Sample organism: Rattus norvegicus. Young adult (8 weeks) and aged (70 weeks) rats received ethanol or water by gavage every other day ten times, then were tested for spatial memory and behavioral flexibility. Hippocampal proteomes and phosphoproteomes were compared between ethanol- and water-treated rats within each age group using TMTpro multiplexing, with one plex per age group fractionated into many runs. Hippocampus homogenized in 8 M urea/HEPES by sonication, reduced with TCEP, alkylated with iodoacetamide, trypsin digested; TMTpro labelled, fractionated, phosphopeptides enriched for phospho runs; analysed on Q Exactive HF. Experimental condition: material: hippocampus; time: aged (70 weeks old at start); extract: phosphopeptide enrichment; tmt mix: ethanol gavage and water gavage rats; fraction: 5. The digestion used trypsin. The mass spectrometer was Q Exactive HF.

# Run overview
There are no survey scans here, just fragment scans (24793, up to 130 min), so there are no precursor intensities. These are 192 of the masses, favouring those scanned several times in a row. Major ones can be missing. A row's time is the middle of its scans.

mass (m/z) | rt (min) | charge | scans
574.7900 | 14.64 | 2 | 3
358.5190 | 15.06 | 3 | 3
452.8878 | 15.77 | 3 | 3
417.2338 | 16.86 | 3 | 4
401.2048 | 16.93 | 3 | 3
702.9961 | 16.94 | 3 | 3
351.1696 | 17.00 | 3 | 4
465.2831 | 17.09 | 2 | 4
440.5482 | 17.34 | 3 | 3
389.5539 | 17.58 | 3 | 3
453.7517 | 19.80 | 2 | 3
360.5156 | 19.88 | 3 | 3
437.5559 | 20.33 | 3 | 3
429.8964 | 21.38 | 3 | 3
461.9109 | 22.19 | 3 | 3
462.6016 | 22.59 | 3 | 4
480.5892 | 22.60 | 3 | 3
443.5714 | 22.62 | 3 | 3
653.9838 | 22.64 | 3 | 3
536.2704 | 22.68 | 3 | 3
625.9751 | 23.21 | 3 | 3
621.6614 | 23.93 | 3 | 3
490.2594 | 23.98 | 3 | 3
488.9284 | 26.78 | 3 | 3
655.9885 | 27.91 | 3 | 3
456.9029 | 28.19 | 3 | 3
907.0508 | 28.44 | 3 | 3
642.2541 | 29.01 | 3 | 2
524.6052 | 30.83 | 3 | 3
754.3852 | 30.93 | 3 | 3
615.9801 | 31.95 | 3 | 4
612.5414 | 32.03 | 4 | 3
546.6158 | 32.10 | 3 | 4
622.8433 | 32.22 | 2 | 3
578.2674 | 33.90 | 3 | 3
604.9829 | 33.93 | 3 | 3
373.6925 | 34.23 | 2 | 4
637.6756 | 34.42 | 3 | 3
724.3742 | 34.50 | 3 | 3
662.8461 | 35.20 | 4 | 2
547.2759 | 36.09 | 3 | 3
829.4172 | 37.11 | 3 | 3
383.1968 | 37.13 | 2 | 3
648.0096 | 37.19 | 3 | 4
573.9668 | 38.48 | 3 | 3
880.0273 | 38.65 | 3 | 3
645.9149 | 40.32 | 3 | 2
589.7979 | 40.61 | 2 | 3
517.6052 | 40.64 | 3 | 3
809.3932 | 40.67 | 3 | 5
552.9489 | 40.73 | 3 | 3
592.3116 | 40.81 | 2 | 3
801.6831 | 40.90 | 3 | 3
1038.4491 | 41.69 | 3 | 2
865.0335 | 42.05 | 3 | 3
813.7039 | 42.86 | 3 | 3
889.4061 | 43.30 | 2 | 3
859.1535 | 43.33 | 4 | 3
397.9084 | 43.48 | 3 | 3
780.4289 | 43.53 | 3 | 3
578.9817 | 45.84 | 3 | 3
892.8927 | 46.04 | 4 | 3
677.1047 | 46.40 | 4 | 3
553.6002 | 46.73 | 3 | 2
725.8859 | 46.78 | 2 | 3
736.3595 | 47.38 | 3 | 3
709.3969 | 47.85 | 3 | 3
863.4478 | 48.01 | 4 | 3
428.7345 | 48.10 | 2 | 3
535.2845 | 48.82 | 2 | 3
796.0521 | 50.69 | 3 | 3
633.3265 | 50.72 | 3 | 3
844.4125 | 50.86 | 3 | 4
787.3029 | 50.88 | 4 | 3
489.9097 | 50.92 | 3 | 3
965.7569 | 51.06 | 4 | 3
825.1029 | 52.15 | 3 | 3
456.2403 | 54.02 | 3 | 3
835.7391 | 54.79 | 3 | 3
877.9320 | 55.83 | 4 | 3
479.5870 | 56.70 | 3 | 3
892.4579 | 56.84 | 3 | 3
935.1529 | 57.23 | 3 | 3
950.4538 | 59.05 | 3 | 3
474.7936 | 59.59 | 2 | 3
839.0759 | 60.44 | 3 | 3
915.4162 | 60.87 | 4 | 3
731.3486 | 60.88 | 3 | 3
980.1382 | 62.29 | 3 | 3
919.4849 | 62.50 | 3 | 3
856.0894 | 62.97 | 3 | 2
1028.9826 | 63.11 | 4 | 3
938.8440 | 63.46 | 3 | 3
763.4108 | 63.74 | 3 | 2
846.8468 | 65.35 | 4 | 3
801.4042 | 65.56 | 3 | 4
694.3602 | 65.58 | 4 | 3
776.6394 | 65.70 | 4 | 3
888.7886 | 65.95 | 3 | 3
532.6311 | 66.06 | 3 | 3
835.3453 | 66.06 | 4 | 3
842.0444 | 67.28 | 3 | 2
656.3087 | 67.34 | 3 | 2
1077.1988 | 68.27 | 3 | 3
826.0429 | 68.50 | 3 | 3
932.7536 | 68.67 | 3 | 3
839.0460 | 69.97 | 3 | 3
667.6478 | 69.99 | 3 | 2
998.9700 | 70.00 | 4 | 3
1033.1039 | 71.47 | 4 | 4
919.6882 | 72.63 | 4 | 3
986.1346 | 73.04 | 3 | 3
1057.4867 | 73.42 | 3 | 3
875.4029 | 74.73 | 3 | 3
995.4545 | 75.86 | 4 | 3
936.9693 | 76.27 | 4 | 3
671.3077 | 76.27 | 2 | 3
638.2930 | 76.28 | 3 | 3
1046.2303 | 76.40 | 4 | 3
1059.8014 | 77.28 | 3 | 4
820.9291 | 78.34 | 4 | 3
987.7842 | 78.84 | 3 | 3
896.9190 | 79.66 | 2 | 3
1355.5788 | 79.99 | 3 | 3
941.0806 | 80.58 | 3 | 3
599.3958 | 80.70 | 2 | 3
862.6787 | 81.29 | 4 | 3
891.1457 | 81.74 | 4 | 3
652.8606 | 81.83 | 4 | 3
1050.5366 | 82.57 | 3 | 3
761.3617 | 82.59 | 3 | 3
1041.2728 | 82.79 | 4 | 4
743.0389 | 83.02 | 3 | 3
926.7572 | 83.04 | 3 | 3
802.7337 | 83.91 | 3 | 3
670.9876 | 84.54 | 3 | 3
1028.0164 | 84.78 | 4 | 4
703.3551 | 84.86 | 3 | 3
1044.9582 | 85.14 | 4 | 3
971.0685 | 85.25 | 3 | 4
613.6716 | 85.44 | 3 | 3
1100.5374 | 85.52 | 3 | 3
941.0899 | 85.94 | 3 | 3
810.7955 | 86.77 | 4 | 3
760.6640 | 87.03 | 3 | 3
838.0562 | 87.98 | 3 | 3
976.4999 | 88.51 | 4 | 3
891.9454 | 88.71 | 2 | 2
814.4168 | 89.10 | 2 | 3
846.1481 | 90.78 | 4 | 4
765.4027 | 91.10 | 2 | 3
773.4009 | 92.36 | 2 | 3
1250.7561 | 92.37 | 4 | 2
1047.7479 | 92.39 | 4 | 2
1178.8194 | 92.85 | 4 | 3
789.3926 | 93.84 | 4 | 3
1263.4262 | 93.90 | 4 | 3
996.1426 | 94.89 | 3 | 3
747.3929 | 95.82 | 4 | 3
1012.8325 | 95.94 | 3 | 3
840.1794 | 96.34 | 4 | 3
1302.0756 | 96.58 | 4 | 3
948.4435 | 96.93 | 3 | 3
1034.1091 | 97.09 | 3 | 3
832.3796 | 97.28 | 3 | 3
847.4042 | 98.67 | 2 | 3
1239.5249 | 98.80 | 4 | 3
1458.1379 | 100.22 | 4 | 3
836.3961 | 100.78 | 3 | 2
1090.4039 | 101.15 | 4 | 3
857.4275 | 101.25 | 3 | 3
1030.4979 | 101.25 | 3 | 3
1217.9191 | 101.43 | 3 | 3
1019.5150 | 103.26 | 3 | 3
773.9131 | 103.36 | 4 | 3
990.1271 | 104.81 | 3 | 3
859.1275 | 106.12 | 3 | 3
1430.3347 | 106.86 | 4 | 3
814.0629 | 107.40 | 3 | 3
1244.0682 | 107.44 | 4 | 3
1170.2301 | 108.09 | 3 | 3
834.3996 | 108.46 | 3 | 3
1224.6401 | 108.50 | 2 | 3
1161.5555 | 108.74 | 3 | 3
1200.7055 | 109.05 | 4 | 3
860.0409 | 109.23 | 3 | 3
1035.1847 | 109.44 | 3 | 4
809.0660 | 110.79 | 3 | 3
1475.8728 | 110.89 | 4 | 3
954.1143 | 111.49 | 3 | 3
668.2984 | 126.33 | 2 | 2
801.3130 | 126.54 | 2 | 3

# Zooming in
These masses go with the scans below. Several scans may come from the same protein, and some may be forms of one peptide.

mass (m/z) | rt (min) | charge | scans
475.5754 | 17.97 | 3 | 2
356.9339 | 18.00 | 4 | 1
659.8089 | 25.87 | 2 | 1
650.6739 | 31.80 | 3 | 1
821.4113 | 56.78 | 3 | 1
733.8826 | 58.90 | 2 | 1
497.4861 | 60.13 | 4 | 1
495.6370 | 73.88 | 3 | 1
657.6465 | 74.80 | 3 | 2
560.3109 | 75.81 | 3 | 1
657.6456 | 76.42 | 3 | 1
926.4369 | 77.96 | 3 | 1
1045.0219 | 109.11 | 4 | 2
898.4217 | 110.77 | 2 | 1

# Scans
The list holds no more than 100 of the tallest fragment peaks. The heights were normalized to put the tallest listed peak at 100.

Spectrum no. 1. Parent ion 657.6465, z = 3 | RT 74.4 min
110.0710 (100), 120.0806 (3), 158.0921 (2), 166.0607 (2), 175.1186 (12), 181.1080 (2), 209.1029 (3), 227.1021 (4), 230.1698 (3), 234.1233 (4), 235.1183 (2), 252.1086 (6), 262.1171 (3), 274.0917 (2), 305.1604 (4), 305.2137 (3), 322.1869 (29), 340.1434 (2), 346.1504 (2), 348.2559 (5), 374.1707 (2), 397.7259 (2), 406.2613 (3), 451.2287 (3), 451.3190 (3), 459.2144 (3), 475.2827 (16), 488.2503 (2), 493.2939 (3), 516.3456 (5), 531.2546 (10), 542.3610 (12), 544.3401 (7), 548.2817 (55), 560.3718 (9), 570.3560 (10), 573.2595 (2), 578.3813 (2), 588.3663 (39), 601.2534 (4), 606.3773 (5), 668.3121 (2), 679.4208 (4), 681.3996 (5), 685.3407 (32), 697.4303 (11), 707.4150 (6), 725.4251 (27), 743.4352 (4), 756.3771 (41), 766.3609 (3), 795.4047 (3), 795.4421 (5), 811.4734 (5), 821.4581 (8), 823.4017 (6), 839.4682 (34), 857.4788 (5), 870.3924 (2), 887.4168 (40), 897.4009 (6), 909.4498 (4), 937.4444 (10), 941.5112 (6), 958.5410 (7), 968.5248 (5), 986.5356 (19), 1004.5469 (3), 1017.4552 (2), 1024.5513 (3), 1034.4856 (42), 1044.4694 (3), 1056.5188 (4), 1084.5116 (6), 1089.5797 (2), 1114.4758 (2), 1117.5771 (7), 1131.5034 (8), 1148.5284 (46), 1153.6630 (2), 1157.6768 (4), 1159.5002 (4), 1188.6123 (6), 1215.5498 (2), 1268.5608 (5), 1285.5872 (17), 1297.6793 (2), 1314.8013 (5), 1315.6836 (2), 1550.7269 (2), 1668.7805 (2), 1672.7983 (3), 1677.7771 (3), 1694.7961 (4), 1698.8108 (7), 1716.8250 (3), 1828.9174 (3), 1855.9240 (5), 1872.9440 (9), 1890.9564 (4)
What each peak is: 175.1186 -> y1 +R, 322.1869 -> y2 +F, 451.2287 -> y3 +E, 548.2817 -> y4 +P, 685.3407 -> y5 +H, 756.3771 -> y6 +A, 887.4168 -> y7 +M, 1034.4856 -> y8 +F, 1148.5284 -> y9 +N, 1285.5872 -> y10 +H, 406.2613 -> b1 +(+304.21)-T, 573.2595 -> b2 +S(+79.97), 823.4017 -> b4 +IH, 937.4444 -> b5 +N, 1084.5116 -> b6 +F, 1215.5498 -> b7 +M, 158.0921 -> y1-NH3, 305.1604 -> y2-NH3, 531.2546 -> y4-NH3, 668.3121 -> y5-NH3, 870.3924 -> y7-NH3, 1017.4552 -> y8-NH3, 1131.5034 -> y9-NH3, 475.2827 -> b2-H3PO4, 588.3663 -> b3-H3PO4, 725.4251 -> b4-H3PO4, 839.4682 -> b5-H3PO4, 986.5356 -> b6-H3PO4, 1117.5771 -> b7-H3PO4, 1188.6123 -> b8-H3PO4, 795.4047 -> a4, 909.4498 -> a5, 1056.5188 -> a6, 181.1080 -> internal AH-CO, 209.1029 -> internal AH, 227.1021 -> internal PE, 234.1233 -> internal NF-CO, 235.1183 -> internal HP, 252.1086 -> internal HN, 262.1171 -> internal NF, 340.1434 -> internal MAH, 374.1707 -> internal PEF, 110.0710 -> H immonium, 120.0806 -> F immonium, 305.2137 -> tag ion
Candidates, best first:
1) (+304.21)-TS(+79.97)IHNFMAHPEFR (confident)
Source protein: Plasma membrane calcium-transporting ATPase 2 (Atp2b2, P11506)

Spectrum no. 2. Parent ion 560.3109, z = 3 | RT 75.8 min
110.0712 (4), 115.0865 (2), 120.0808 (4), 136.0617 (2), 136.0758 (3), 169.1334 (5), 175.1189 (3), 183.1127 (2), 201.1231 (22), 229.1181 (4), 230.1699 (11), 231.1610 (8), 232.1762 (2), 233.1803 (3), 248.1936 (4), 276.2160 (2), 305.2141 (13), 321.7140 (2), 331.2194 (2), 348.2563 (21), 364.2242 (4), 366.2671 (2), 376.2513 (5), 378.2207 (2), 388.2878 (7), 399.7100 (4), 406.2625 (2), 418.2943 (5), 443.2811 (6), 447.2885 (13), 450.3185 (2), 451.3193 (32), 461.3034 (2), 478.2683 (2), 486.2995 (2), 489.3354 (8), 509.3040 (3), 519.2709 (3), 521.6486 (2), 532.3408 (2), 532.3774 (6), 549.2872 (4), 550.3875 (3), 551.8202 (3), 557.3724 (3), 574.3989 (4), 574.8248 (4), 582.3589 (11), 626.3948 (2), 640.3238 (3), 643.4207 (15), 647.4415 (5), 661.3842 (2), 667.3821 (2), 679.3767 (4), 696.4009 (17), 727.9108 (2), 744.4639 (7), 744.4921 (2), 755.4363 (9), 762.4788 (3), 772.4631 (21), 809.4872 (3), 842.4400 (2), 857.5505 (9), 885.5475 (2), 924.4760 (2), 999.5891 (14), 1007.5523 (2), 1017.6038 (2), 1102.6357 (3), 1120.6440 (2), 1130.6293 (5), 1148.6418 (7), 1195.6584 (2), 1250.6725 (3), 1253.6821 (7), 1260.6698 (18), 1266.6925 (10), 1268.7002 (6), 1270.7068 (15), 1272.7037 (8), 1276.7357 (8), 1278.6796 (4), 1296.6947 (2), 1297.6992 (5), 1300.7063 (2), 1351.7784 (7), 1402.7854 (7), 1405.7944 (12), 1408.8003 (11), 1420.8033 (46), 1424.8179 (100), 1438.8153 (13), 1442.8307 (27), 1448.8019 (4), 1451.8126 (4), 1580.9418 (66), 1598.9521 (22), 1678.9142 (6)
What each peak is: 451.3193 -> y1 +K(+304.21), 582.3589 -> y2 +M, 696.4009 -> y3 +N, 809.4872 -> y4 +L, 231.1610 -> b1^2 +(+304.21)-R, 574.3989 -> b2 +I, 549.2872 -> b6^2, 679.3767 -> y3-NH3, 1007.5523 -> y6-H3PO4, 1120.6440 -> y7-H3PO4, 557.3724 -> b2-NH3, 643.4207 -> b3-H3PO4, 772.4631 -> b4-H3PO4, 885.5475 -> b5-H3PO4, 443.2811 -> b5-H3PO4^2, 999.5891 -> b6-H3PO4, 1130.6293 -> b7-H3PO4, 1678.9142 -> precursor, 305.2141 -> tag ion
Candidates, best first:
1) (+304.21)-RIS(+79.97)ELNMK(+304.21) (confident)
Source protein: Voltage-dependent L-type calcium channel subunit alpha-1D (Cacna1d, P27732)

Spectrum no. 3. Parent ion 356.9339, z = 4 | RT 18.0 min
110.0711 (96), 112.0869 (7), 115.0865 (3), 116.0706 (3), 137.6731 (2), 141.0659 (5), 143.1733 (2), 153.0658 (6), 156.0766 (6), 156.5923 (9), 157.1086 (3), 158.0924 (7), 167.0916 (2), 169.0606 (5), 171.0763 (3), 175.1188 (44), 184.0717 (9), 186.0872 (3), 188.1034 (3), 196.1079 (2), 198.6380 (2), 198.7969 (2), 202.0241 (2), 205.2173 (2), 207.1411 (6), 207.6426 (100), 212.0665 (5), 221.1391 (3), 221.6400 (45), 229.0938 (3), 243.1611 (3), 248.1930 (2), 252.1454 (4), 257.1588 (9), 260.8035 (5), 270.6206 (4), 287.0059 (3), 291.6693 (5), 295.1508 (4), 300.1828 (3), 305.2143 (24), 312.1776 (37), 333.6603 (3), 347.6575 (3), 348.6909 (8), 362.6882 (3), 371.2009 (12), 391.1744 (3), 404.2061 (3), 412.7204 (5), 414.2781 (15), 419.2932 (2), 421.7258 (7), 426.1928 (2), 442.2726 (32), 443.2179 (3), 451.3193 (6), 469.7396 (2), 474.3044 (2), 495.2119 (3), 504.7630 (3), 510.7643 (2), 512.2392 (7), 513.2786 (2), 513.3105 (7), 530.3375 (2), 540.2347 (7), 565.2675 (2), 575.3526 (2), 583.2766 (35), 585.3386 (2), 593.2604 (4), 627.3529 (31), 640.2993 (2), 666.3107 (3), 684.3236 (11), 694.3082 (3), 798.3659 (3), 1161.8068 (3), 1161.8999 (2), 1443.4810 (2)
What each peak is: 175.1188 -> y1 +R, 312.1776 -> y2 +H, 156.5923 -> y2^2, 443.2179 -> y3 +M, 512.2392 -> y4 +S(-18.01), 583.2766 -> y5 +A, 684.3236 -> y6 +T, 798.3659 -> y7 +N, 442.2726 -> b1 +(+304.21)-H, 221.6400 -> b1^2, 513.3105 -> b2 +A, 257.1588 -> b2^2, 627.3529 -> b3 +N, 371.2009 -> b4^2 +N, 421.7258 -> b5^2 +T, 157.1086 -> y1-H2O, 158.0924 -> y1-NH3, 295.1508 -> y2-NH3, 426.1928 -> y3-NH3, 495.2119 -> y4-NH3, 565.2675 -> y5-H2O, 666.3107 -> y6-H2O, 333.6603 -> y6-H2O^2, 391.1744 -> y7-NH3^2, 362.6882 -> b4-NH3^2, 412.7204 -> b5-H2O^2, 414.2781 -> a1, 141.0659 -> internal AS(-18.01), 186.0872 -> internal AN, 229.0938 -> internal NN, 110.0711 -> H immonium, 112.0869 -> R-NH3 immonium, 305.2143 -> tag ion
Candidates, best first:
1) (+304.21)-HANNTAS(-18.01)MHR (probable)
Source protein: Cannabinoid receptor 1 (Cnr1, P20272)

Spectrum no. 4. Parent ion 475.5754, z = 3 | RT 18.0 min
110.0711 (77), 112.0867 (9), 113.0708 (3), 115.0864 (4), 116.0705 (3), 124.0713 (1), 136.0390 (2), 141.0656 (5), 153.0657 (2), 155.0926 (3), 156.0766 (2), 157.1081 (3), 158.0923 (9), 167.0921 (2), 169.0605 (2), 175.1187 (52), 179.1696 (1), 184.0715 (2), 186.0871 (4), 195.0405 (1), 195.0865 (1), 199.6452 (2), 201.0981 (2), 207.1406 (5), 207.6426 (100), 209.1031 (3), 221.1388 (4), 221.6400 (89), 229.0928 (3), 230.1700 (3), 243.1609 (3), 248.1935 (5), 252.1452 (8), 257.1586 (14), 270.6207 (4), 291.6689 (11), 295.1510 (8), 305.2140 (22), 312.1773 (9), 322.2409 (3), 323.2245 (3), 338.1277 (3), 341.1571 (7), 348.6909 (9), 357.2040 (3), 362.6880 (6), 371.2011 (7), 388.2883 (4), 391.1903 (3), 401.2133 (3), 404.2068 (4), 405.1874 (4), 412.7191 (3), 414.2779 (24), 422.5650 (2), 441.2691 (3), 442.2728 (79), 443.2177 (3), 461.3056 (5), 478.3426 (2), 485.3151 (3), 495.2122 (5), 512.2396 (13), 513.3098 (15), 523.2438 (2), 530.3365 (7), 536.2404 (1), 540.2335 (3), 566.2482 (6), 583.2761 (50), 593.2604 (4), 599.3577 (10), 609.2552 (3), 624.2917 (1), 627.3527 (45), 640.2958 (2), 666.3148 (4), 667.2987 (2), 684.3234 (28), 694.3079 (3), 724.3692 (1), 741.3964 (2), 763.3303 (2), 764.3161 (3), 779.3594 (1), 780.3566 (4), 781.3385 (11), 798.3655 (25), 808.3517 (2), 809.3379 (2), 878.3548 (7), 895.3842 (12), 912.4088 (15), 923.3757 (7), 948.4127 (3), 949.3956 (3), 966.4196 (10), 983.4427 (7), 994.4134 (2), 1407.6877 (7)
Same neutral mass as scan 3, at another charge and at about the same time. Recurring here: scan 3's b4^2, y1, y2, y3, y4, y5, y6 and y7.
What each peak is: 175.1187 -> y1 +R, 312.1773 -> y2 +H, 443.2177 -> y3 +M, 512.2396 -> y4 +S(-18.01), 583.2761 -> y5 +A, 684.3234 -> y6 +T, 798.3655 -> y7 +N, 912.4088 -> y8 +N, 983.4427 -> y9 +A, 442.2728 -> b1 +(+304.21)-H, 221.6400 -> b1^2, 513.3098 -> b2 +A, 257.1586 -> b2^2, 627.3527 -> b3 +N, 741.3964 -> b4 +N, 371.2011 -> b4^2, 157.1081 -> y1-H2O, 158.0923 -> y1-NH3, 295.1510 -> y2-NH3, 495.2122 -> y4-NH3, 566.2482 -> y5-NH3, 666.3148 -> y6-H2O, 667.2987 -> y6-NH3, 780.3566 -> y7-H2O, 781.3385 -> y7-NH3, 895.3842 -> y8-NH3, 966.4196 -> y9-NH3, 724.3692 -> b4-NH3, 362.6880 -> b4-NH3^2, 412.7191 -> b5-H2O^2, 414.2779 -> a1, 485.3151 -> a2, 599.3577 -> a3, 113.0708 -> internal AS(-18.01)-CO, 141.0656 -> internal AS(-18.01), 186.0871 -> internal AN, 201.0981 -> internal NN-CO, 229.0928 -> internal NN, 338.1277 -> internal S(-18.01)MH, 110.0711 -> H immonium, 112.0867 -> R-NH3 immonium, 305.2140 -> tag ion
Candidates, best first:
1) (+304.21)-HANNTAS(-18.01)MHR (probable)
Source protein: Cannabinoid receptor 1 (Cnr1, P20272)

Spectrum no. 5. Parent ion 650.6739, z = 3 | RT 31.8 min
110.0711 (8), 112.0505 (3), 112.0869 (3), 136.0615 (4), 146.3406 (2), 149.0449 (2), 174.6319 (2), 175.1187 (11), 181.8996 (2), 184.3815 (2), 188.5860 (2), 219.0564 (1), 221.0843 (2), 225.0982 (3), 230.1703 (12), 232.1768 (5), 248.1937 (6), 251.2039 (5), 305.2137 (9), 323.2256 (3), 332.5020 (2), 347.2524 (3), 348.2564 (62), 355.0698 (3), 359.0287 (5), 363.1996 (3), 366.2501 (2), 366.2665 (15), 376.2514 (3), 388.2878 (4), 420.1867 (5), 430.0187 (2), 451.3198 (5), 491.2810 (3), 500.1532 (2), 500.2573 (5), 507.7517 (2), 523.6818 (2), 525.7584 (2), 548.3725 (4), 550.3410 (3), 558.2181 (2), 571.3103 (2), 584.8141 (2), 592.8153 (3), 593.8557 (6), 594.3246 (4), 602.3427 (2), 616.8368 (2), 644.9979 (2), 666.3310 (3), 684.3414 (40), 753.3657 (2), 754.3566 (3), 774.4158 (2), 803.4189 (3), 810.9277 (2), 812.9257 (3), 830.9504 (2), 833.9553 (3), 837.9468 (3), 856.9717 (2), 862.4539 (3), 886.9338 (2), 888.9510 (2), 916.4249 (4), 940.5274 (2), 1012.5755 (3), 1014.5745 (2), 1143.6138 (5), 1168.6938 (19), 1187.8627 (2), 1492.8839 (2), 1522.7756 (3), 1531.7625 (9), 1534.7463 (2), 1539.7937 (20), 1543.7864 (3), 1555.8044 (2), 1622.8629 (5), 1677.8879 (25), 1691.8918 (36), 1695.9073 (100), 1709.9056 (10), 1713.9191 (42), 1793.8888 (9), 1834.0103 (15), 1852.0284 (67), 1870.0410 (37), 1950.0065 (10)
What each peak is: 175.1187 -> y1 +R, 363.1996 -> y3 +ST, 500.2573 -> y4 +H, 684.3414 -> y6 +PS, 376.2514 -> b1 +(+304.21)-A, 550.3410 -> b4^2 +QK(+304.21)Y, 666.3310 -> y6-H2O, 753.3657 -> y7-H3PO4, 916.4249 -> y8-H3PO4, 1168.6938 -> b5-H3PO4, 348.2564 -> a1, 644.9979 -> precursor-NH3^3, 1950.0065 -> precursor, 110.0711 -> H immonium, 112.0869 -> R-NH3 immonium, 305.2137 -> tag ion
Candidates, best first:
1) (+304.21)-AQK(+304.21)YS(+79.97)PSHSTR (probable)
Source protein: Voltage-dependent L-type calcium channel subunit alpha-1D (Cacna1d, P27732)

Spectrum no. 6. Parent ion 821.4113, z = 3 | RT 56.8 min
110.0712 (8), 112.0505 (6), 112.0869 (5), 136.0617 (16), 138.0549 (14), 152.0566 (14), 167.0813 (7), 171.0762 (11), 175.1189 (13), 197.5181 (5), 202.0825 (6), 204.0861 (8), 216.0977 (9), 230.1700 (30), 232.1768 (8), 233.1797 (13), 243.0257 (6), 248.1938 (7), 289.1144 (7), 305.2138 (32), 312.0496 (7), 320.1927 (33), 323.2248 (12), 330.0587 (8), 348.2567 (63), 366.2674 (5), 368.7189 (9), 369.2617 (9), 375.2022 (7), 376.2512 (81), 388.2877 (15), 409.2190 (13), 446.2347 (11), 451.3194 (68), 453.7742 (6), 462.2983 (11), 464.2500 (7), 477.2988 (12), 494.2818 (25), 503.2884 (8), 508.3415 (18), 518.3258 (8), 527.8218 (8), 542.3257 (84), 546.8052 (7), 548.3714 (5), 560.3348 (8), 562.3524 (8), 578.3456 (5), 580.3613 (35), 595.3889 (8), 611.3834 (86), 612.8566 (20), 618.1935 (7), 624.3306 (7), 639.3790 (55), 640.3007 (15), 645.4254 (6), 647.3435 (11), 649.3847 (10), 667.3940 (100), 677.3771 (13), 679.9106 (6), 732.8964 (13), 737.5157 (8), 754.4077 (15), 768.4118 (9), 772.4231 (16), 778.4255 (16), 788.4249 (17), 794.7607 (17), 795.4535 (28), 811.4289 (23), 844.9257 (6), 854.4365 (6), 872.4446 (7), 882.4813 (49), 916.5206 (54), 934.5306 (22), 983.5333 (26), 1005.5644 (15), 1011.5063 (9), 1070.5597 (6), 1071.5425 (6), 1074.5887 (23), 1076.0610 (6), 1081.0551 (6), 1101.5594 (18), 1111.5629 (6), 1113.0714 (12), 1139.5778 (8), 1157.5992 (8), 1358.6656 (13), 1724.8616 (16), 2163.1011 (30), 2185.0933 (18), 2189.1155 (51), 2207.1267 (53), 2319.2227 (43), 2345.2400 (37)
What each peak is: 451.3194 -> y1 +K(+304.21), 508.3415 -> y2 +G, 639.3790 -> y3 +M, 320.1927 -> y3^2, 754.4077 -> y4 +D, 811.4289 -> y5 +G, 1011.5063 -> y7 +EA, 737.5157 -> b1 +(+304.21)-K(+304.21), 369.2617 -> b1^2, 477.2988 -> b3^2 +SE, 527.8218 -> b4^2 +T, 578.3456 -> b5^2 +T, 612.8566 -> b6-H3PO4^2, 677.3771 -> b7-H3PO4^2, 305.2138 -> tag ion
Candidates, best first:
1) (+304.21)-K(+304.21)SETTS(+79.97)EEAGDMGK(+304.21) (probable)
Source protein: MIA SH3 domain ER export factor 3 (Mia3, A0ABK0LMS4)
Further peaks fit a co-eluting peptide: (+304.21)-APS(+79.97)PPPTASNSSTSQSEK(+304.21), charge 3, m/z 821.07; its peaks: 580.3613 -> y2, 640.3007 -> b3, 667.3940 -> y3, 795.4535 -> y4, 882.4813 -> y5, 983.5333 -> y6, 1070.5597 -> y7, 1157.5992 -> y8, 1358.6656 -> y10, 1724.8616 -> y14

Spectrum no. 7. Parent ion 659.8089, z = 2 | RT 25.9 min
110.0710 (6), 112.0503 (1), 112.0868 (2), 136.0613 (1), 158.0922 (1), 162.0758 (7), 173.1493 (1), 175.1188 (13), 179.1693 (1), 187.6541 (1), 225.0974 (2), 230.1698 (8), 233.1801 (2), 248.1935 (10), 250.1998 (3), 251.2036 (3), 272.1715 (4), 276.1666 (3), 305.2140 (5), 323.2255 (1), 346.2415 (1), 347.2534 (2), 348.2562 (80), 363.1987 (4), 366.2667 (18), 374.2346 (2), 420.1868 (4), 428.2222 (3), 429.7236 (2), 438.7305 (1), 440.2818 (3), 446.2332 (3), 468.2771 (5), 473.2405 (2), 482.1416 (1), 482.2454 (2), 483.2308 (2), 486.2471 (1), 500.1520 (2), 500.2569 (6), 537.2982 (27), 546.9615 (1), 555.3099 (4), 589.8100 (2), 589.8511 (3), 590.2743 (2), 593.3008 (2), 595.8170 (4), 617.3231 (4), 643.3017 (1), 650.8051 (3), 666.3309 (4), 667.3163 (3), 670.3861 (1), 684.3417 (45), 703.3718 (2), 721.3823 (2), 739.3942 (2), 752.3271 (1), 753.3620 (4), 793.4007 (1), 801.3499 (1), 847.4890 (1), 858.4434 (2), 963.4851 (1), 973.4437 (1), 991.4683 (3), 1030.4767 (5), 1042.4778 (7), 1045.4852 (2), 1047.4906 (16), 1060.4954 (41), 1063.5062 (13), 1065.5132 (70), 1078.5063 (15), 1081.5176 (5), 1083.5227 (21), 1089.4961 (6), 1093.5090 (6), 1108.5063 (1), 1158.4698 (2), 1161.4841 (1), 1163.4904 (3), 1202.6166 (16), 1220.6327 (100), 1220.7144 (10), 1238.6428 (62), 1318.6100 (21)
Compared with scan 5, this peptide measures about 631.40 Da lighter. Recurring here: that scan's y1, y3, y4 and y6.
What each peak is: 175.1188 -> y1 +R, 276.1666 -> y2 +T, 363.1987 -> y3 +S, 500.2569 -> y4 +H, 684.3417 -> y6 +PS, 468.2771 -> b1 +(+304.21)-Y, 158.0922 -> y1-NH3, 482.2454 -> y4-H2O, 483.2308 -> y4-NH3, 666.3309 -> y6-H2O, 667.3163 -> y6-NH3, 753.3620 -> y7-H3PO4, 537.2982 -> b2-H3PO4, 721.3823 -> b4-H3PO4, 801.3499 -> b4-H2O, 858.4434 -> b5-H3PO4, 429.7236 -> b5-H3PO4^2, 473.2405 -> b6-H3PO4^2, 440.2818 -> a1, 650.8051 -> precursor-H2O^2, 1318.6100 -> precursor, 110.0710 -> H immonium, 112.0868 -> R-NH3 immonium, 305.2140 -> tag ion
Candidates, best first:
1) (+304.21)-YS(+79.97)PSHSTR (confident)
Source protein: Voltage-dependent L-type calcium channel subunit alpha-1D (Cacna1d, P27732)

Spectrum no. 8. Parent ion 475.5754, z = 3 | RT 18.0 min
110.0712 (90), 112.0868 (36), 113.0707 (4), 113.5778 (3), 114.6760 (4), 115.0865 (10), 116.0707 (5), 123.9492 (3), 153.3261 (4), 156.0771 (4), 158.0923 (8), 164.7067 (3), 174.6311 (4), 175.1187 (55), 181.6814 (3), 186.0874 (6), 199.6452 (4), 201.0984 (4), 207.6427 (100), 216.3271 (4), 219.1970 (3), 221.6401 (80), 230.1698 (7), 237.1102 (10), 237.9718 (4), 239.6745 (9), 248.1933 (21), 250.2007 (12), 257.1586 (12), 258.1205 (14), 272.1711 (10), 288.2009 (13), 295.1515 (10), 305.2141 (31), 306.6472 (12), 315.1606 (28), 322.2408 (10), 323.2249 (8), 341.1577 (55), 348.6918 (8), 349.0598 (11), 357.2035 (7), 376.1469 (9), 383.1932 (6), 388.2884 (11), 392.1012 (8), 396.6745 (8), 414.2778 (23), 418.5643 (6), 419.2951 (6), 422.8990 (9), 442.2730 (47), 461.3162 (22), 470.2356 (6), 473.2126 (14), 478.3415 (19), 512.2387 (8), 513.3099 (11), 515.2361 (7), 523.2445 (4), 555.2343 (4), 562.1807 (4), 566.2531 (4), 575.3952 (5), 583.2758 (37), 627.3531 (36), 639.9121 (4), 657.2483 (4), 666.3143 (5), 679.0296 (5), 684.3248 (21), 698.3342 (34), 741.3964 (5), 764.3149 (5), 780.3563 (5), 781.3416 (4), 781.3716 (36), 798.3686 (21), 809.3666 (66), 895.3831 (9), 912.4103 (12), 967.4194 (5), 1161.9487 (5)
The same precursor as scan 4 and at about the same time. Recurring here: that scan's b3, b4, y1, y4, y5, y6, y7 and y8.
What each peak is: 175.1187 -> y1 +R, 512.2387 -> y4 +S(-18.01)MH, 583.2758 -> y5 +A, 684.3248 -> y6 +T, 798.3686 -> y7 +N, 912.4103 -> y8 +N, 442.2730 -> b1 +(+304.21)-H, 221.6401 -> b1^2, 513.3099 -> b2 +A, 257.1586 -> b2^2, 627.3531 -> b3 +N, 741.3964 -> b4 +N, 158.0923 -> y1-NH3, 295.1515 -> y2-NH3, 566.2531 -> y5-NH3, 666.3143 -> y6-H2O, 780.3563 -> y7-H2O, 781.3416 -> y7-NH3, 895.3831 -> y8-NH3, 414.2778 -> a1, 110.0712 -> H immonium, 112.0868 -> R-NH3 immonium, 305.2141 -> tag ion
Candidates, best first:
1) (+304.21)-HANNTAS(-18.01)MHR (probable)
Source protein: Cannabinoid receptor 1 (Cnr1, P20272)

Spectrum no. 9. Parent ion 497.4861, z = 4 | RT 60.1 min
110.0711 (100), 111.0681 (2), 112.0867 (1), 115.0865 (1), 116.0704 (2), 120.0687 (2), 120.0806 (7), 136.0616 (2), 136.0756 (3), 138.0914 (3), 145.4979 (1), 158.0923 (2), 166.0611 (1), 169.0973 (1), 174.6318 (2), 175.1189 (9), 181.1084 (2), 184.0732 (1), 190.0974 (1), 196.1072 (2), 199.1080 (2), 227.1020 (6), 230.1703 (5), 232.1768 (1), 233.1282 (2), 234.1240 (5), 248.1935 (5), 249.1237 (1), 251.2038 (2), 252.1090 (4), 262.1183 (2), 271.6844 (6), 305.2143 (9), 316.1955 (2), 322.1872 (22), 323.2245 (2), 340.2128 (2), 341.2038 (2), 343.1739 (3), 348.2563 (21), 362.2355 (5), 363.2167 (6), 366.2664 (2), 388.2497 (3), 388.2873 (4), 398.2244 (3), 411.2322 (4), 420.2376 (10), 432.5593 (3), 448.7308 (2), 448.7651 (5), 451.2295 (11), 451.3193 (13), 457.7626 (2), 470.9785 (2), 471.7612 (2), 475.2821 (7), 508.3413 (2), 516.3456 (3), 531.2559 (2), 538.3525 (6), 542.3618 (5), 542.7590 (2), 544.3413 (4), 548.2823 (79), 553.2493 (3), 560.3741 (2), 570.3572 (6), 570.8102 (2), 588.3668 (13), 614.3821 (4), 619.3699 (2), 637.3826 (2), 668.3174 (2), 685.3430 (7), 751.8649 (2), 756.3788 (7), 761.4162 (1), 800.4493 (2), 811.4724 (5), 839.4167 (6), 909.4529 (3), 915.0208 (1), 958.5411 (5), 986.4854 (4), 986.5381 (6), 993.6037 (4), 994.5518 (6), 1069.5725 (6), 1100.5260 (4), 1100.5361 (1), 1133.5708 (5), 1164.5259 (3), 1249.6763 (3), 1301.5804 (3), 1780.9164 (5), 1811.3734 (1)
Against scan 1, this peptide measures about 16.00 Da heavier. Recurring here: scan 1's y1, y2, y3, y4, y5 and y6. Moved by the same mass: scan 1's y9 to 1164.5259, y10 to 1301.5804.
What each peak is: 175.1189 -> y1 +R, 322.1872 -> y2 +F, 451.2295 -> y3 +E, 548.2823 -> y4 +P, 685.3430 -> y5 +H, 343.1739 -> y5^2, 756.3788 -> y6 +A, 1164.5259 -> y9 +NFM(+15.99), 1301.5804 -> y10 +H, 542.7590 -> b6^2, 158.0923 -> y1-NH3, 531.2559 -> y4-NH3, 668.3174 -> y5-NH3, 839.4167 -> y7-CH4SO, 986.4854 -> y8-CH4SO, 1100.5260 -> y9-CH4SO, 475.2821 -> b2-H3PO4, 588.3668 -> b3-H3PO4, 363.2167 -> b4-H3PO4^2, 420.2376 -> b5-H3PO4^2, 986.5381 -> b6-H3PO4, 1133.5708 -> b7-H3PO4, 199.1080 -> internal PE-CO, 227.1020 -> internal PE, 234.1240 -> internal NF-CO, 252.1090 -> internal HN, 262.1183 -> internal NF, 110.0711 -> H immonium, 112.0867 -> R-NH3 immonium, 120.0806 -> F immonium, 305.2143 -> tag ion
Candidates, best first:
1) (+304.21)-T(+79.97)SIHNFM(+15.99)AHPEFR (possible)
2) (+304.21)-TS(+79.97)IHNFM(+15.99)AHPEFR (possible)
Source protein: Plasma membrane calcium-transporting ATPase 2 (Atp2b2, P11506)

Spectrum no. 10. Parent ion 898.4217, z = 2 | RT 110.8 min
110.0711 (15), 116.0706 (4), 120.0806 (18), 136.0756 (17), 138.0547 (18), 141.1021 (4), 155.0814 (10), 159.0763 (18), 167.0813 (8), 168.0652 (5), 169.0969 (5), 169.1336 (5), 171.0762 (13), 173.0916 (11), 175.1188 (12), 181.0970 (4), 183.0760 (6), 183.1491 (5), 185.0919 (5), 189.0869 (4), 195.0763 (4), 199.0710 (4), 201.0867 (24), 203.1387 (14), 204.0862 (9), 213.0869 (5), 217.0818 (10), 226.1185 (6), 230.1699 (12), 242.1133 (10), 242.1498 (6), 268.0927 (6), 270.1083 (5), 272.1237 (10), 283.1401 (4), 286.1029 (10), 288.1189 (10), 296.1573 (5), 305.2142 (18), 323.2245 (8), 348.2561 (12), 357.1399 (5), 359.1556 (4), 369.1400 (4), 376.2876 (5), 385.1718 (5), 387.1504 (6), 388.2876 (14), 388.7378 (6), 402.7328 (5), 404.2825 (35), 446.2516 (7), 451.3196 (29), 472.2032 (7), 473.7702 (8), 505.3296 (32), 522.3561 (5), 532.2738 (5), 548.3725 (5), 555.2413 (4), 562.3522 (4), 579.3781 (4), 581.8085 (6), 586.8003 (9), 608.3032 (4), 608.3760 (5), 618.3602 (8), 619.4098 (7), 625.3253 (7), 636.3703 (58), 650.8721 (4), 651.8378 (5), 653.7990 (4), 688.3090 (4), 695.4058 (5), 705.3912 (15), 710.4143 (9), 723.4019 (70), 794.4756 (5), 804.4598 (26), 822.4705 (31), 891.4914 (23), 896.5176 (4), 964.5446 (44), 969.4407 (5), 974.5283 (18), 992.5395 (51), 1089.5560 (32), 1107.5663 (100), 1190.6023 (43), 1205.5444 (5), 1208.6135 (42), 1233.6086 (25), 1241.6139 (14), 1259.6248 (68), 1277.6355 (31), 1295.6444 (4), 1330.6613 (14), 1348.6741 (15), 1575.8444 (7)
What each peak is: 203.1387 -> y2 +AL, 404.2825 -> b1 +(+304.21)-V, 505.3296 -> b2 +T, 636.3703 -> b3 +M, 723.4019 -> b4 +S, 822.4705 -> b5 +V, 1205.5444 -> b8 +S(+79.97)TD, 688.3090 -> y7-H2O, 618.3602 -> b3-H2O, 705.3912 -> b4-H2O, 804.4598 -> b5-H2O, 891.4914 -> b6-H3PO4, 992.5395 -> b7-H3PO4, 1107.5663 -> b8-H3PO4, 1208.6135 -> b9-H3PO4, 1295.6444 -> b10-H3PO4, 376.2876 -> a1, 608.3760 -> a3, 695.4058 -> a4, 794.4756 -> a5, 270.1083 -> internal SAE-H2O, 272.1237 -> internal AEA, 288.1189 -> internal SAE, 359.1556 -> internal SAEA, 305.2142 -> tag ion
Candidates, best first:
1) (+304.21)-VTMSVS(+79.97)TDTSAEAL (probable)
2) (+304.21)-VTMSVST(+79.97)DTSAEAL (unlikely)
Source protein: Cannabinoid receptor 1 (Cnr1, P20272)

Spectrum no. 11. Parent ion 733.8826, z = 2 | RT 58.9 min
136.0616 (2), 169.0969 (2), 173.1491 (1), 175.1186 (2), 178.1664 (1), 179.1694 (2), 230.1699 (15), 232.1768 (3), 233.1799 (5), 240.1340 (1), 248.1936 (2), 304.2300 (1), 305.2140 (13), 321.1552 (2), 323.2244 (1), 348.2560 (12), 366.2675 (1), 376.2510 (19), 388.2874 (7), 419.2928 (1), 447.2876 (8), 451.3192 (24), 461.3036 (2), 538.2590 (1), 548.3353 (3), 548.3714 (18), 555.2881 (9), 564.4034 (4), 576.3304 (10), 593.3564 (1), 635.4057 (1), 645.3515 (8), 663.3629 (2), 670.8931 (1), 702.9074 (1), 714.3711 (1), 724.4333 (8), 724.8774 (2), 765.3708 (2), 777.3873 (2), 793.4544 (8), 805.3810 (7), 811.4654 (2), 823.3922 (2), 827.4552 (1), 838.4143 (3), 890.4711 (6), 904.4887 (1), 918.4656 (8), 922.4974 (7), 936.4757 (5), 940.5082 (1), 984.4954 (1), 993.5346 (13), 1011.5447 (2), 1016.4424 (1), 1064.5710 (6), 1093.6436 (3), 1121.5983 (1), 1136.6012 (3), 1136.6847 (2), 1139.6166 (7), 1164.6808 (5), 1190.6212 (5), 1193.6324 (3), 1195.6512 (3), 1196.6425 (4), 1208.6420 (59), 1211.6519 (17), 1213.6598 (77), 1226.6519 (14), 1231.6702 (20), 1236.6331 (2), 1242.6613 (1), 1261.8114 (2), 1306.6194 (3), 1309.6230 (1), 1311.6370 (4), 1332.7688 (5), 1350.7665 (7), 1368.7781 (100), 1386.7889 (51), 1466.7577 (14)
What each peak is: 451.3192 -> y1 +K(+304.21), 564.4034 -> y2 +I, 724.4333 -> y3 +C(+57.02), 376.2510 -> b1 +(+304.21)-A, 447.2876 -> b2 +A, 576.3304 -> b3 +E, 1016.4424 -> b6 +S(+79.97)C(+57.02)I, 793.4544 -> y4-H3PO4, 922.4974 -> y5-H3PO4, 993.5346 -> y6-H3PO4, 645.3515 -> b4-H3PO4, 805.3810 -> b5-H3PO4, 918.4656 -> b6-H3PO4, 348.2560 -> a1, 419.2928 -> a2, 548.3353 -> a3, 724.8774 -> precursor-H2O^2, 1466.7577 -> precursor, 305.2140 -> tag ion
Candidates, best first:
1) (+304.21)-AAES(+79.97)C(+57.02)IK(+304.21) (confident)
Source protein: Cannabinoid receptor 1 (Cnr1, P20272)

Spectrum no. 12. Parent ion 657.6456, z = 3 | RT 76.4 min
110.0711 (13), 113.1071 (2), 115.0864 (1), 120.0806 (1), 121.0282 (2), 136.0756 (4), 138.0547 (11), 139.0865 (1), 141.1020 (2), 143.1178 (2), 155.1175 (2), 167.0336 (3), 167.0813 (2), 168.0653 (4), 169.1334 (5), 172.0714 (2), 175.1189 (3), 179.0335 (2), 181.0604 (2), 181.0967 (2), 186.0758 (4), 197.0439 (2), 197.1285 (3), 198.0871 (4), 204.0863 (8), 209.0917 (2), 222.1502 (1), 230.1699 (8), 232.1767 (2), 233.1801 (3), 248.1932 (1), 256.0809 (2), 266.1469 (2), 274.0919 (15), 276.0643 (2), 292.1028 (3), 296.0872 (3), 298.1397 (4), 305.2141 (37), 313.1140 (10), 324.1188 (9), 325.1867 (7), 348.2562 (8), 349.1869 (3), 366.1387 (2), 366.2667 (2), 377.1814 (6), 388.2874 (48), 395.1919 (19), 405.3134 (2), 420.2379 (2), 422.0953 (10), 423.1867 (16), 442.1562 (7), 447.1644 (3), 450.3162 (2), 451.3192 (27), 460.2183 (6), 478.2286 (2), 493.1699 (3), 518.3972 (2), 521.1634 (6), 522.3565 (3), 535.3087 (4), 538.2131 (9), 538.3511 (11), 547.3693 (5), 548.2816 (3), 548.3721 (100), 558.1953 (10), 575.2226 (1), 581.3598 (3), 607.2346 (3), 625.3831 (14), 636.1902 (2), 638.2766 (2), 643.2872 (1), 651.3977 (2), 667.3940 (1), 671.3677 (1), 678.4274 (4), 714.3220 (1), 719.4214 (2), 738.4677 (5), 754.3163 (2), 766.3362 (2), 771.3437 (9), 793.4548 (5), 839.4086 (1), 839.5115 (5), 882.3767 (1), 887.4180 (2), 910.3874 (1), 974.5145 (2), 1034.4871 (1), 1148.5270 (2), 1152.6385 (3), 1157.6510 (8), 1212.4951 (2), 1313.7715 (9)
What each peak is: 175.1189 -> y1 +R, 548.2816 -> y4 +PEF, 887.4180 -> y7 +MAH, 1034.4871 -> y8 +F, 1148.5270 -> y9 +N, 420.2379 -> b5-H3PO4^2, 460.2183 -> b5-H2O^2, 110.0711 -> H immonium, 120.0806 -> F immonium, 305.2141 -> tag ion
Candidates, best first:
1) (+304.21)-TS(+79.97)IHNFMAHPEFR (possible)
2) (+304.21)-T(+79.97)SIHNFMAHPEFR (possible)
Source protein: Plasma membrane calcium-transporting ATPase 2 (Atp2b2, P11506)

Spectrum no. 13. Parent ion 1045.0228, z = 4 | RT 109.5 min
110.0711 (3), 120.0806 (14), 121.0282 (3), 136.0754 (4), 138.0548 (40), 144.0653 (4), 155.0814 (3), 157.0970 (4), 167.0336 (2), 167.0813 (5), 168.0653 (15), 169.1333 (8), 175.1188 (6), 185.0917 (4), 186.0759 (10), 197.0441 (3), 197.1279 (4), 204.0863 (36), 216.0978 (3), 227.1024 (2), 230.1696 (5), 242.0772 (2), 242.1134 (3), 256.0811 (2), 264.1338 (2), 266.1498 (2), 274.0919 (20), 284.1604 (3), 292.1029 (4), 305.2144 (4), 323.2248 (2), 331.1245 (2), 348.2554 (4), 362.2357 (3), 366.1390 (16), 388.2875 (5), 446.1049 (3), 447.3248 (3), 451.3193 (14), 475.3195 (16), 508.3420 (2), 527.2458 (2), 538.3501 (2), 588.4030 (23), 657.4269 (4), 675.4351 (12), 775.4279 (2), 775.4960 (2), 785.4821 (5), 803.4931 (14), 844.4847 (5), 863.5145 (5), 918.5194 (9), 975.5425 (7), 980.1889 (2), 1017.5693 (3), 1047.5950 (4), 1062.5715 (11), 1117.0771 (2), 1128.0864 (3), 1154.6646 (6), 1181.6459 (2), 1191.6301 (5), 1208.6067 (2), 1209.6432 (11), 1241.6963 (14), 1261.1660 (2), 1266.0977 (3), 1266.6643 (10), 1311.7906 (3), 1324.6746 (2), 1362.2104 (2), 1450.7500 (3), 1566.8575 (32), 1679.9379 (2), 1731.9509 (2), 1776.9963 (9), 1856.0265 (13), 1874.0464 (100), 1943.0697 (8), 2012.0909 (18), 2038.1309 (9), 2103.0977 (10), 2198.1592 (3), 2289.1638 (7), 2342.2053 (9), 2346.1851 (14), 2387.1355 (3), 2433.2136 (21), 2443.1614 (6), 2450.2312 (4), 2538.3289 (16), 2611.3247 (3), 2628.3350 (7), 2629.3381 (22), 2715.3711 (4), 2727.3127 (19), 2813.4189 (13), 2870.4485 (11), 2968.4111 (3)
What each peak is: 175.1188 -> y1 +R, 844.4847 -> y8, 1154.6646 -> y11 +PGR, 1241.6963 -> y12 +S, 1566.8575 -> y15 +PVE, 1679.9379 -> y16 +L, 1776.9963 -> y17 +P, 1874.0464 -> y18 +P, 2387.1355 -> y22, 1266.0977 -> y24^2 +SG, 2727.3127 -> y26 +PV, 2968.4111 -> y29 +GPS, 362.2357 -> b1 +(+304.21)-G, 475.3195 -> b2 +L, 588.4030 -> b3 +L, 675.4351 -> b4 +S, 803.4931 -> b5 +Q, 918.5194 -> b6 +N(+0.98), 975.5425 -> b7 +G, 1062.5715 -> b8 +S, 1209.6432 -> b9 +F, 1266.6643 -> b10 +G, 1450.7500 -> b12 +PS, 1856.0265 -> y18-H2O, 1943.0697 -> y19-H3PO4, 2103.0977 -> y20-H3PO4, 2289.1638 -> y22-H3PO4, 2346.1851 -> y23-H3PO4, 2433.2136 -> y24-H3PO4, 2629.3381 -> y26-H3PO4, 2813.4189 -> y28-H3PO4, 2870.4485 -> y29-H3PO4, 657.4269 -> b4-H2O, 785.4821 -> b5-H2O, 1191.6301 -> b9-H2O, 447.3248 -> a2, 775.4960 -> a5, 1181.6459 -> a9, 155.0814 -> internal GP, 157.0970 -> internal PS-CO, 167.0813 -> internal PS-H2O, 169.1333 -> internal PV-CO, 185.0917 -> internal PS, 197.1279 -> internal PV, 216.0978 -> internal SQ, 242.1134 -> internal GPS, 266.1498 -> internal SPV-H2O, 284.1604 -> internal SPV, 331.1245 -> internal SQN(+0.98), 527.2458 -> internal PVSGGE, 120.0806 -> F immonium, 305.2144 -> tag ion
Candidates, best first:
1) (+304.21)-GLLSQN(+0.98)GSFGPSPVSGGEC(+57.02)S(+79.97)PPLPVESPGRPLSATLSR (probable)
Source protein: MIA SH3 domain ER export factor 3 (Mia3, A0ABK0LMS4)

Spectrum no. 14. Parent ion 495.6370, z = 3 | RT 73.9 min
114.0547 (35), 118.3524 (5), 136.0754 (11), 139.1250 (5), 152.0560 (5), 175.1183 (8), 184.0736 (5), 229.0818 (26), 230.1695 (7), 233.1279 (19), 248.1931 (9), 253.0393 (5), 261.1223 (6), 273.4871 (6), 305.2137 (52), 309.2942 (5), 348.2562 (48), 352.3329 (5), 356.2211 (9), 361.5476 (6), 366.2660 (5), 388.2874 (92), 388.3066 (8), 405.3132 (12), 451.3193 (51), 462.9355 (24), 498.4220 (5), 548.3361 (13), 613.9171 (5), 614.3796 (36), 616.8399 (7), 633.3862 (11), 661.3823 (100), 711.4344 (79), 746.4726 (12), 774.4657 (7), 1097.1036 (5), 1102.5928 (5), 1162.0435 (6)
What each peak is: 451.3193 -> y1 +K(+304.21), 614.3796 -> y2 +Y, 711.4344 -> y3 +P, 356.2211 -> y3^2, 114.0547 -> b1 +(+42.01)-A, 229.0818 -> b2 +D, 661.3823 -> b3 +K(+304.21), 774.4657 -> b4 +L, 633.3862 -> a3, 746.4726 -> a4, 233.1279 -> internal PY-CO, 261.1223 -> internal PY, 548.3361 -> internal DK(+304.21), 136.0754 -> Y immonium, 305.2137 -> tag ion
Candidates, best first:
1) (+42.01)-ADK(+304.21)LPYK(+304.21) (confident)
Source protein: Adenosylhomocysteinase (Ahcy, P10760)

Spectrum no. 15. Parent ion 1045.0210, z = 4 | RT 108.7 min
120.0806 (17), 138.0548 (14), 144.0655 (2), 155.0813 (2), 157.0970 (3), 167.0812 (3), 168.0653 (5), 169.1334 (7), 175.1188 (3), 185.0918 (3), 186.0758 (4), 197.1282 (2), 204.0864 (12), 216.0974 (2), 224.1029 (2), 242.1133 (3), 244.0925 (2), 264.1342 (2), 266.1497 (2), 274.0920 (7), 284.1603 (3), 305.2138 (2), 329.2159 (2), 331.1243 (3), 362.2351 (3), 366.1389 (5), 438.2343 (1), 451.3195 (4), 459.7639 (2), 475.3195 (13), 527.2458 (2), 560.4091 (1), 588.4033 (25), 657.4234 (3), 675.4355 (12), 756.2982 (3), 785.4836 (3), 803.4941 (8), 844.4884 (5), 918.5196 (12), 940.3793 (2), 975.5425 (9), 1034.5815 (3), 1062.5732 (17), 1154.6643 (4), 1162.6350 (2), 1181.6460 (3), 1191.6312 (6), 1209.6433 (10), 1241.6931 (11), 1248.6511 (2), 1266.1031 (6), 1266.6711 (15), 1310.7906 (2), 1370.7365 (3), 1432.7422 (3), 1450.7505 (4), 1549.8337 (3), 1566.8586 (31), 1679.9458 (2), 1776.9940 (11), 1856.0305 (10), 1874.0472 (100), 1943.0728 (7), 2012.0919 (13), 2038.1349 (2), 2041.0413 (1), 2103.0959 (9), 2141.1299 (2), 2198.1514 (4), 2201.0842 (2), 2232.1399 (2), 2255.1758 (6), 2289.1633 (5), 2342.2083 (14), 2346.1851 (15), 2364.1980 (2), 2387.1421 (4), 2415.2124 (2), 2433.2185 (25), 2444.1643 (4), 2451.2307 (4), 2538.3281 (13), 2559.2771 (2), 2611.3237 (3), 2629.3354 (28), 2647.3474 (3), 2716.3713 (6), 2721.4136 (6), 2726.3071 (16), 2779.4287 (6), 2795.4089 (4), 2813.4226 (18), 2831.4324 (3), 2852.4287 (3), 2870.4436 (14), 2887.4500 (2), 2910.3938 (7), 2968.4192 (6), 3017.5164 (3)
The same precursor as scan 13. Recurring here: that scan's y12, y15, y16, y17, y18, y22, y24^2 and y29.
What each peak is: 175.1188 -> y1 +R, 844.4884 -> y8, 1154.6643 -> y11 +PGR, 1241.6931 -> y12 +S, 1370.7365 -> y13 +E, 1566.8586 -> y15 +PV, 1679.9458 -> y16 +L, 1776.9940 -> y17 +P, 1874.0472 -> y18 +P, 2041.0413 -> y19 +S(+79.97), 2201.0842 -> y20 +C(+57.02), 2387.1421 -> y22 +GE, 2444.1643 -> y23 +G, 1266.1031 -> y24^2 +S, 2968.4192 -> y29, 362.2351 -> b1 +(+304.21)-G, 475.3195 -> b2 +L, 588.4033 -> b3 +L, 675.4355 -> b4 +S, 803.4941 -> b5 +Q, 918.5196 -> b6 +N(+0.98), 975.5425 -> b7 +G, 1062.5732 -> b8 +S, 1209.6433 -> b9 +F, 1266.6711 -> b10 +G, 1450.7505 -> b12 +PS, 1549.8337 -> y15-NH3, 1856.0305 -> y18-H2O, 1943.0728 -> y19-H3PO4, 2103.0959 -> y20-H3PO4, 2232.1399 -> y21-H3PO4, 2289.1633 -> y22-H3PO4, 2346.1851 -> y23-H3PO4, 2433.2185 -> y24-H3PO4, 2629.3354 -> y26-H3PO4, 2716.3713 -> y27-H3PO4, 2813.4226 -> y28-H3PO4, 2870.4436 -> y29-H3PO4, 3017.5164 -> y30-H3PO4, 657.4234 -> b4-H2O, 785.4836 -> b5-H2O, 1191.6312 -> b9-H2O, 1248.6511 -> b10-H2O, 1432.7422 -> b12-H2O, 560.4091 -> a3, 1034.5815 -> a8, 1181.6460 -> a9, 155.0813 -> internal GP, 157.0970 -> internal PS-CO, 167.0812 -> internal PS-H2O, 169.1334 -> internal PV-CO, 185.0918 -> internal PS, 197.1282 -> internal PV, 216.0974 -> internal SQ, 224.1029 -> internal GPS-H2O, 242.1133 -> internal GPS, 244.0925 -> internal QN(+0.98), 266.1497 -> internal SPV-H2O, 284.1603 -> internal SPV, 331.1243 -> internal SQN(+0.98), 527.2458 -> internal PVSGGE, 120.0806 -> F immonium, 305.2138 -> tag ion
Candidates, best first:
1) (+304.21)-GLLSQN(+0.98)GSFGPSPVSGGEC(+57.02)S(+79.97)PPLPVESPGRPLSATLSR (probable)
Source protein: MIA SH3 domain ER export factor 3 (Mia3, A0ABK0LMS4)

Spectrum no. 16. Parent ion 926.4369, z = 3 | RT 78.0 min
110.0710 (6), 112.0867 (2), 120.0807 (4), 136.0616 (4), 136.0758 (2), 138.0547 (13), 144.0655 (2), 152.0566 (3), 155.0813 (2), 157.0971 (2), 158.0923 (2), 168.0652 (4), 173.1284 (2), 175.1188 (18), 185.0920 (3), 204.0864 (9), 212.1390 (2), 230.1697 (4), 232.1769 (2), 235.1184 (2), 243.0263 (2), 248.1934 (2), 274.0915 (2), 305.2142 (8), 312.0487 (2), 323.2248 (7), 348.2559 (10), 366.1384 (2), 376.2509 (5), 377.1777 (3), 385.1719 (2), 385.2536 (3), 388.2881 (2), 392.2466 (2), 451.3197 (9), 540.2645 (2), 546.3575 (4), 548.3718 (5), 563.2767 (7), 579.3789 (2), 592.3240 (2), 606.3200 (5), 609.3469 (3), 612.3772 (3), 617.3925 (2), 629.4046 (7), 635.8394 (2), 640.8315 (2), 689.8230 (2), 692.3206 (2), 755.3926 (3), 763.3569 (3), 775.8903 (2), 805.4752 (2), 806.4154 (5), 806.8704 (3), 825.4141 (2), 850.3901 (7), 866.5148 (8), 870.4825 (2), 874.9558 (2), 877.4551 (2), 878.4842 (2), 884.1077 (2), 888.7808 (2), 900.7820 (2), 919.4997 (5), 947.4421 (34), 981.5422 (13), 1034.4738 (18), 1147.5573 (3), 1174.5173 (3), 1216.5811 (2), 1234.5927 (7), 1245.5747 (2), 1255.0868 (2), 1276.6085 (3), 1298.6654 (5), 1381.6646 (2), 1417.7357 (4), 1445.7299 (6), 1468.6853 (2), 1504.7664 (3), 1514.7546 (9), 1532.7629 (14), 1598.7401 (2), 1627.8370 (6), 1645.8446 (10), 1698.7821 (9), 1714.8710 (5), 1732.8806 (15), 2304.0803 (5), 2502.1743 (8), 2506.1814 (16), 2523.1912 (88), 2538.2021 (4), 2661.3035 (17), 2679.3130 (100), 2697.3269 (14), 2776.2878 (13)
What each peak is: 175.1188 -> y1 +R, 377.1777 -> y3 +SD, 563.2767 -> y5 +SV, 692.3206 -> y6 +E, 763.3569 -> y7 +A, 850.3901 -> y8 +S, 947.4421 -> y9 +P, 1034.4738 -> y10 +S, 1147.5573 -> y11 +L, 1234.5927 -> y12 +S, 1381.6646 -> y13 +F, 1468.6853 -> y14 +S, 1698.7821 -> y16 +TE, 376.2509 -> b1 +(+304.21)-A, 629.4046 -> b3 +PR, 540.2645 -> b7^2, 158.0923 -> y1-NH3, 1216.5811 -> y12-H2O, 2304.0803 -> y22-H3PO4, 612.3772 -> b3-NH3, 866.5148 -> b6-H3PO4, 981.5422 -> b7-H3PO4, 606.3200 -> b9-H3PO4^2, 1298.6654 -> b10-H3PO4, 689.8230 -> b10-H2O^2, 1445.7299 -> b11-H3PO4, 1532.7629 -> b12-H3PO4, 806.8704 -> b12-H2O^2, 1645.8446 -> b13-H3PO4, 1732.8806 -> b14-H3PO4, 348.2559 -> a1, 385.1719 -> internal PSAE, 112.0867 -> R-NH3 immonium, 120.0807 -> F immonium, 305.2142 -> tag ion
Candidates, best first:
1) (+304.21)-APRPAS(+79.97)DTESFSLSPSAESVSDR (confident)
Source protein: PH domain leucine-rich repeat protein phosphatase 1 (Phlpp1, Q9WTR8)

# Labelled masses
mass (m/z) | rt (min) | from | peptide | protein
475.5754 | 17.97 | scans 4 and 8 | (+304.21)-HANNTAS(-18.01)MHR | Cnr1
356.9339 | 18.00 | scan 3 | (+304.21)-HANNTAS(-18.01)MHR | Cnr1
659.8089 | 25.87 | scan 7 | (+304.21)-YS(+79.97)PSHSTR | Cacna1d
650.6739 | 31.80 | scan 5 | (+304.21)-AQK(+304.21)YS(+79.97)PSHSTR | Cacna1d
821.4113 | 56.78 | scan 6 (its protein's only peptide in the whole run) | (+304.21)-K(+304.21)SETTS(+79.97)EEAGDMGK(+304.21) | Mia3 (rests on one peptide)
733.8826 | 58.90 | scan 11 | (+304.21)-AAES(+79.97)C(+57.02)IK(+304.21) | Cnr1
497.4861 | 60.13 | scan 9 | (+304.21)-T(+79.97)SIHNFM(+15.99)AHPEFR (site uncertain) | Atp2b2
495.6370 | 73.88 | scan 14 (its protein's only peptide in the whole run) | (+42.01)-ADK(+304.21)LPYK(+304.21) | Ahcy (rests on one peptide)
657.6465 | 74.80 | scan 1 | (+304.21)-TS(+79.97)IHNFMAHPEFR | Atp2b2
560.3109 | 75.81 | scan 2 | (+304.21)-RIS(+79.97)ELNMK(+304.21) | Cacna1d
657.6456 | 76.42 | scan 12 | (+304.21)-TS(+79.97)IHNFMAHPEFR (site uncertain) | Atp2b2
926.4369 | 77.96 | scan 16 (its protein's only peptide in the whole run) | (+304.21)-APRPAS(+79.97)DTESFSLSPSAESVSDR | Phlpp1 (rests on one peptide)
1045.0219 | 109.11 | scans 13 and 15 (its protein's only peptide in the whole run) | (+304.21)-GLLSQN(+0.98)GSFGPSPVSGGEC(+57.02)S(+79.97)PPLPVESPGRPLSATLSR | Mia3 (rests on one peptide)
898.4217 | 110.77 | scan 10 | (+304.21)-VTMSVS(+79.97)TDTSAEAL (site uncertain) | Cnr1

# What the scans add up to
- Scans 2, 5 and 7: 3 peptides of Voltage-dependent L-type calcium channel subunit alpha-1D (Cacna1d, P27732). These scans cover residues 906-913 and 2011-2021 of its 2203 residues.
- Scans 3, 4, 8, 10 and 11: 3 peptides of Cannabinoid receptor 1 (Cnr1, P20272). These scans cover residues 436-452 and 460-473 of its 473 residues.
- Scans 6, 13 and 15: 2 peptides of MIA SH3 domain ER export factor 3 (Mia3, A0ABK0LMS4). These scans cover residues 776-789 and 1725-1762 of its 1968 residues.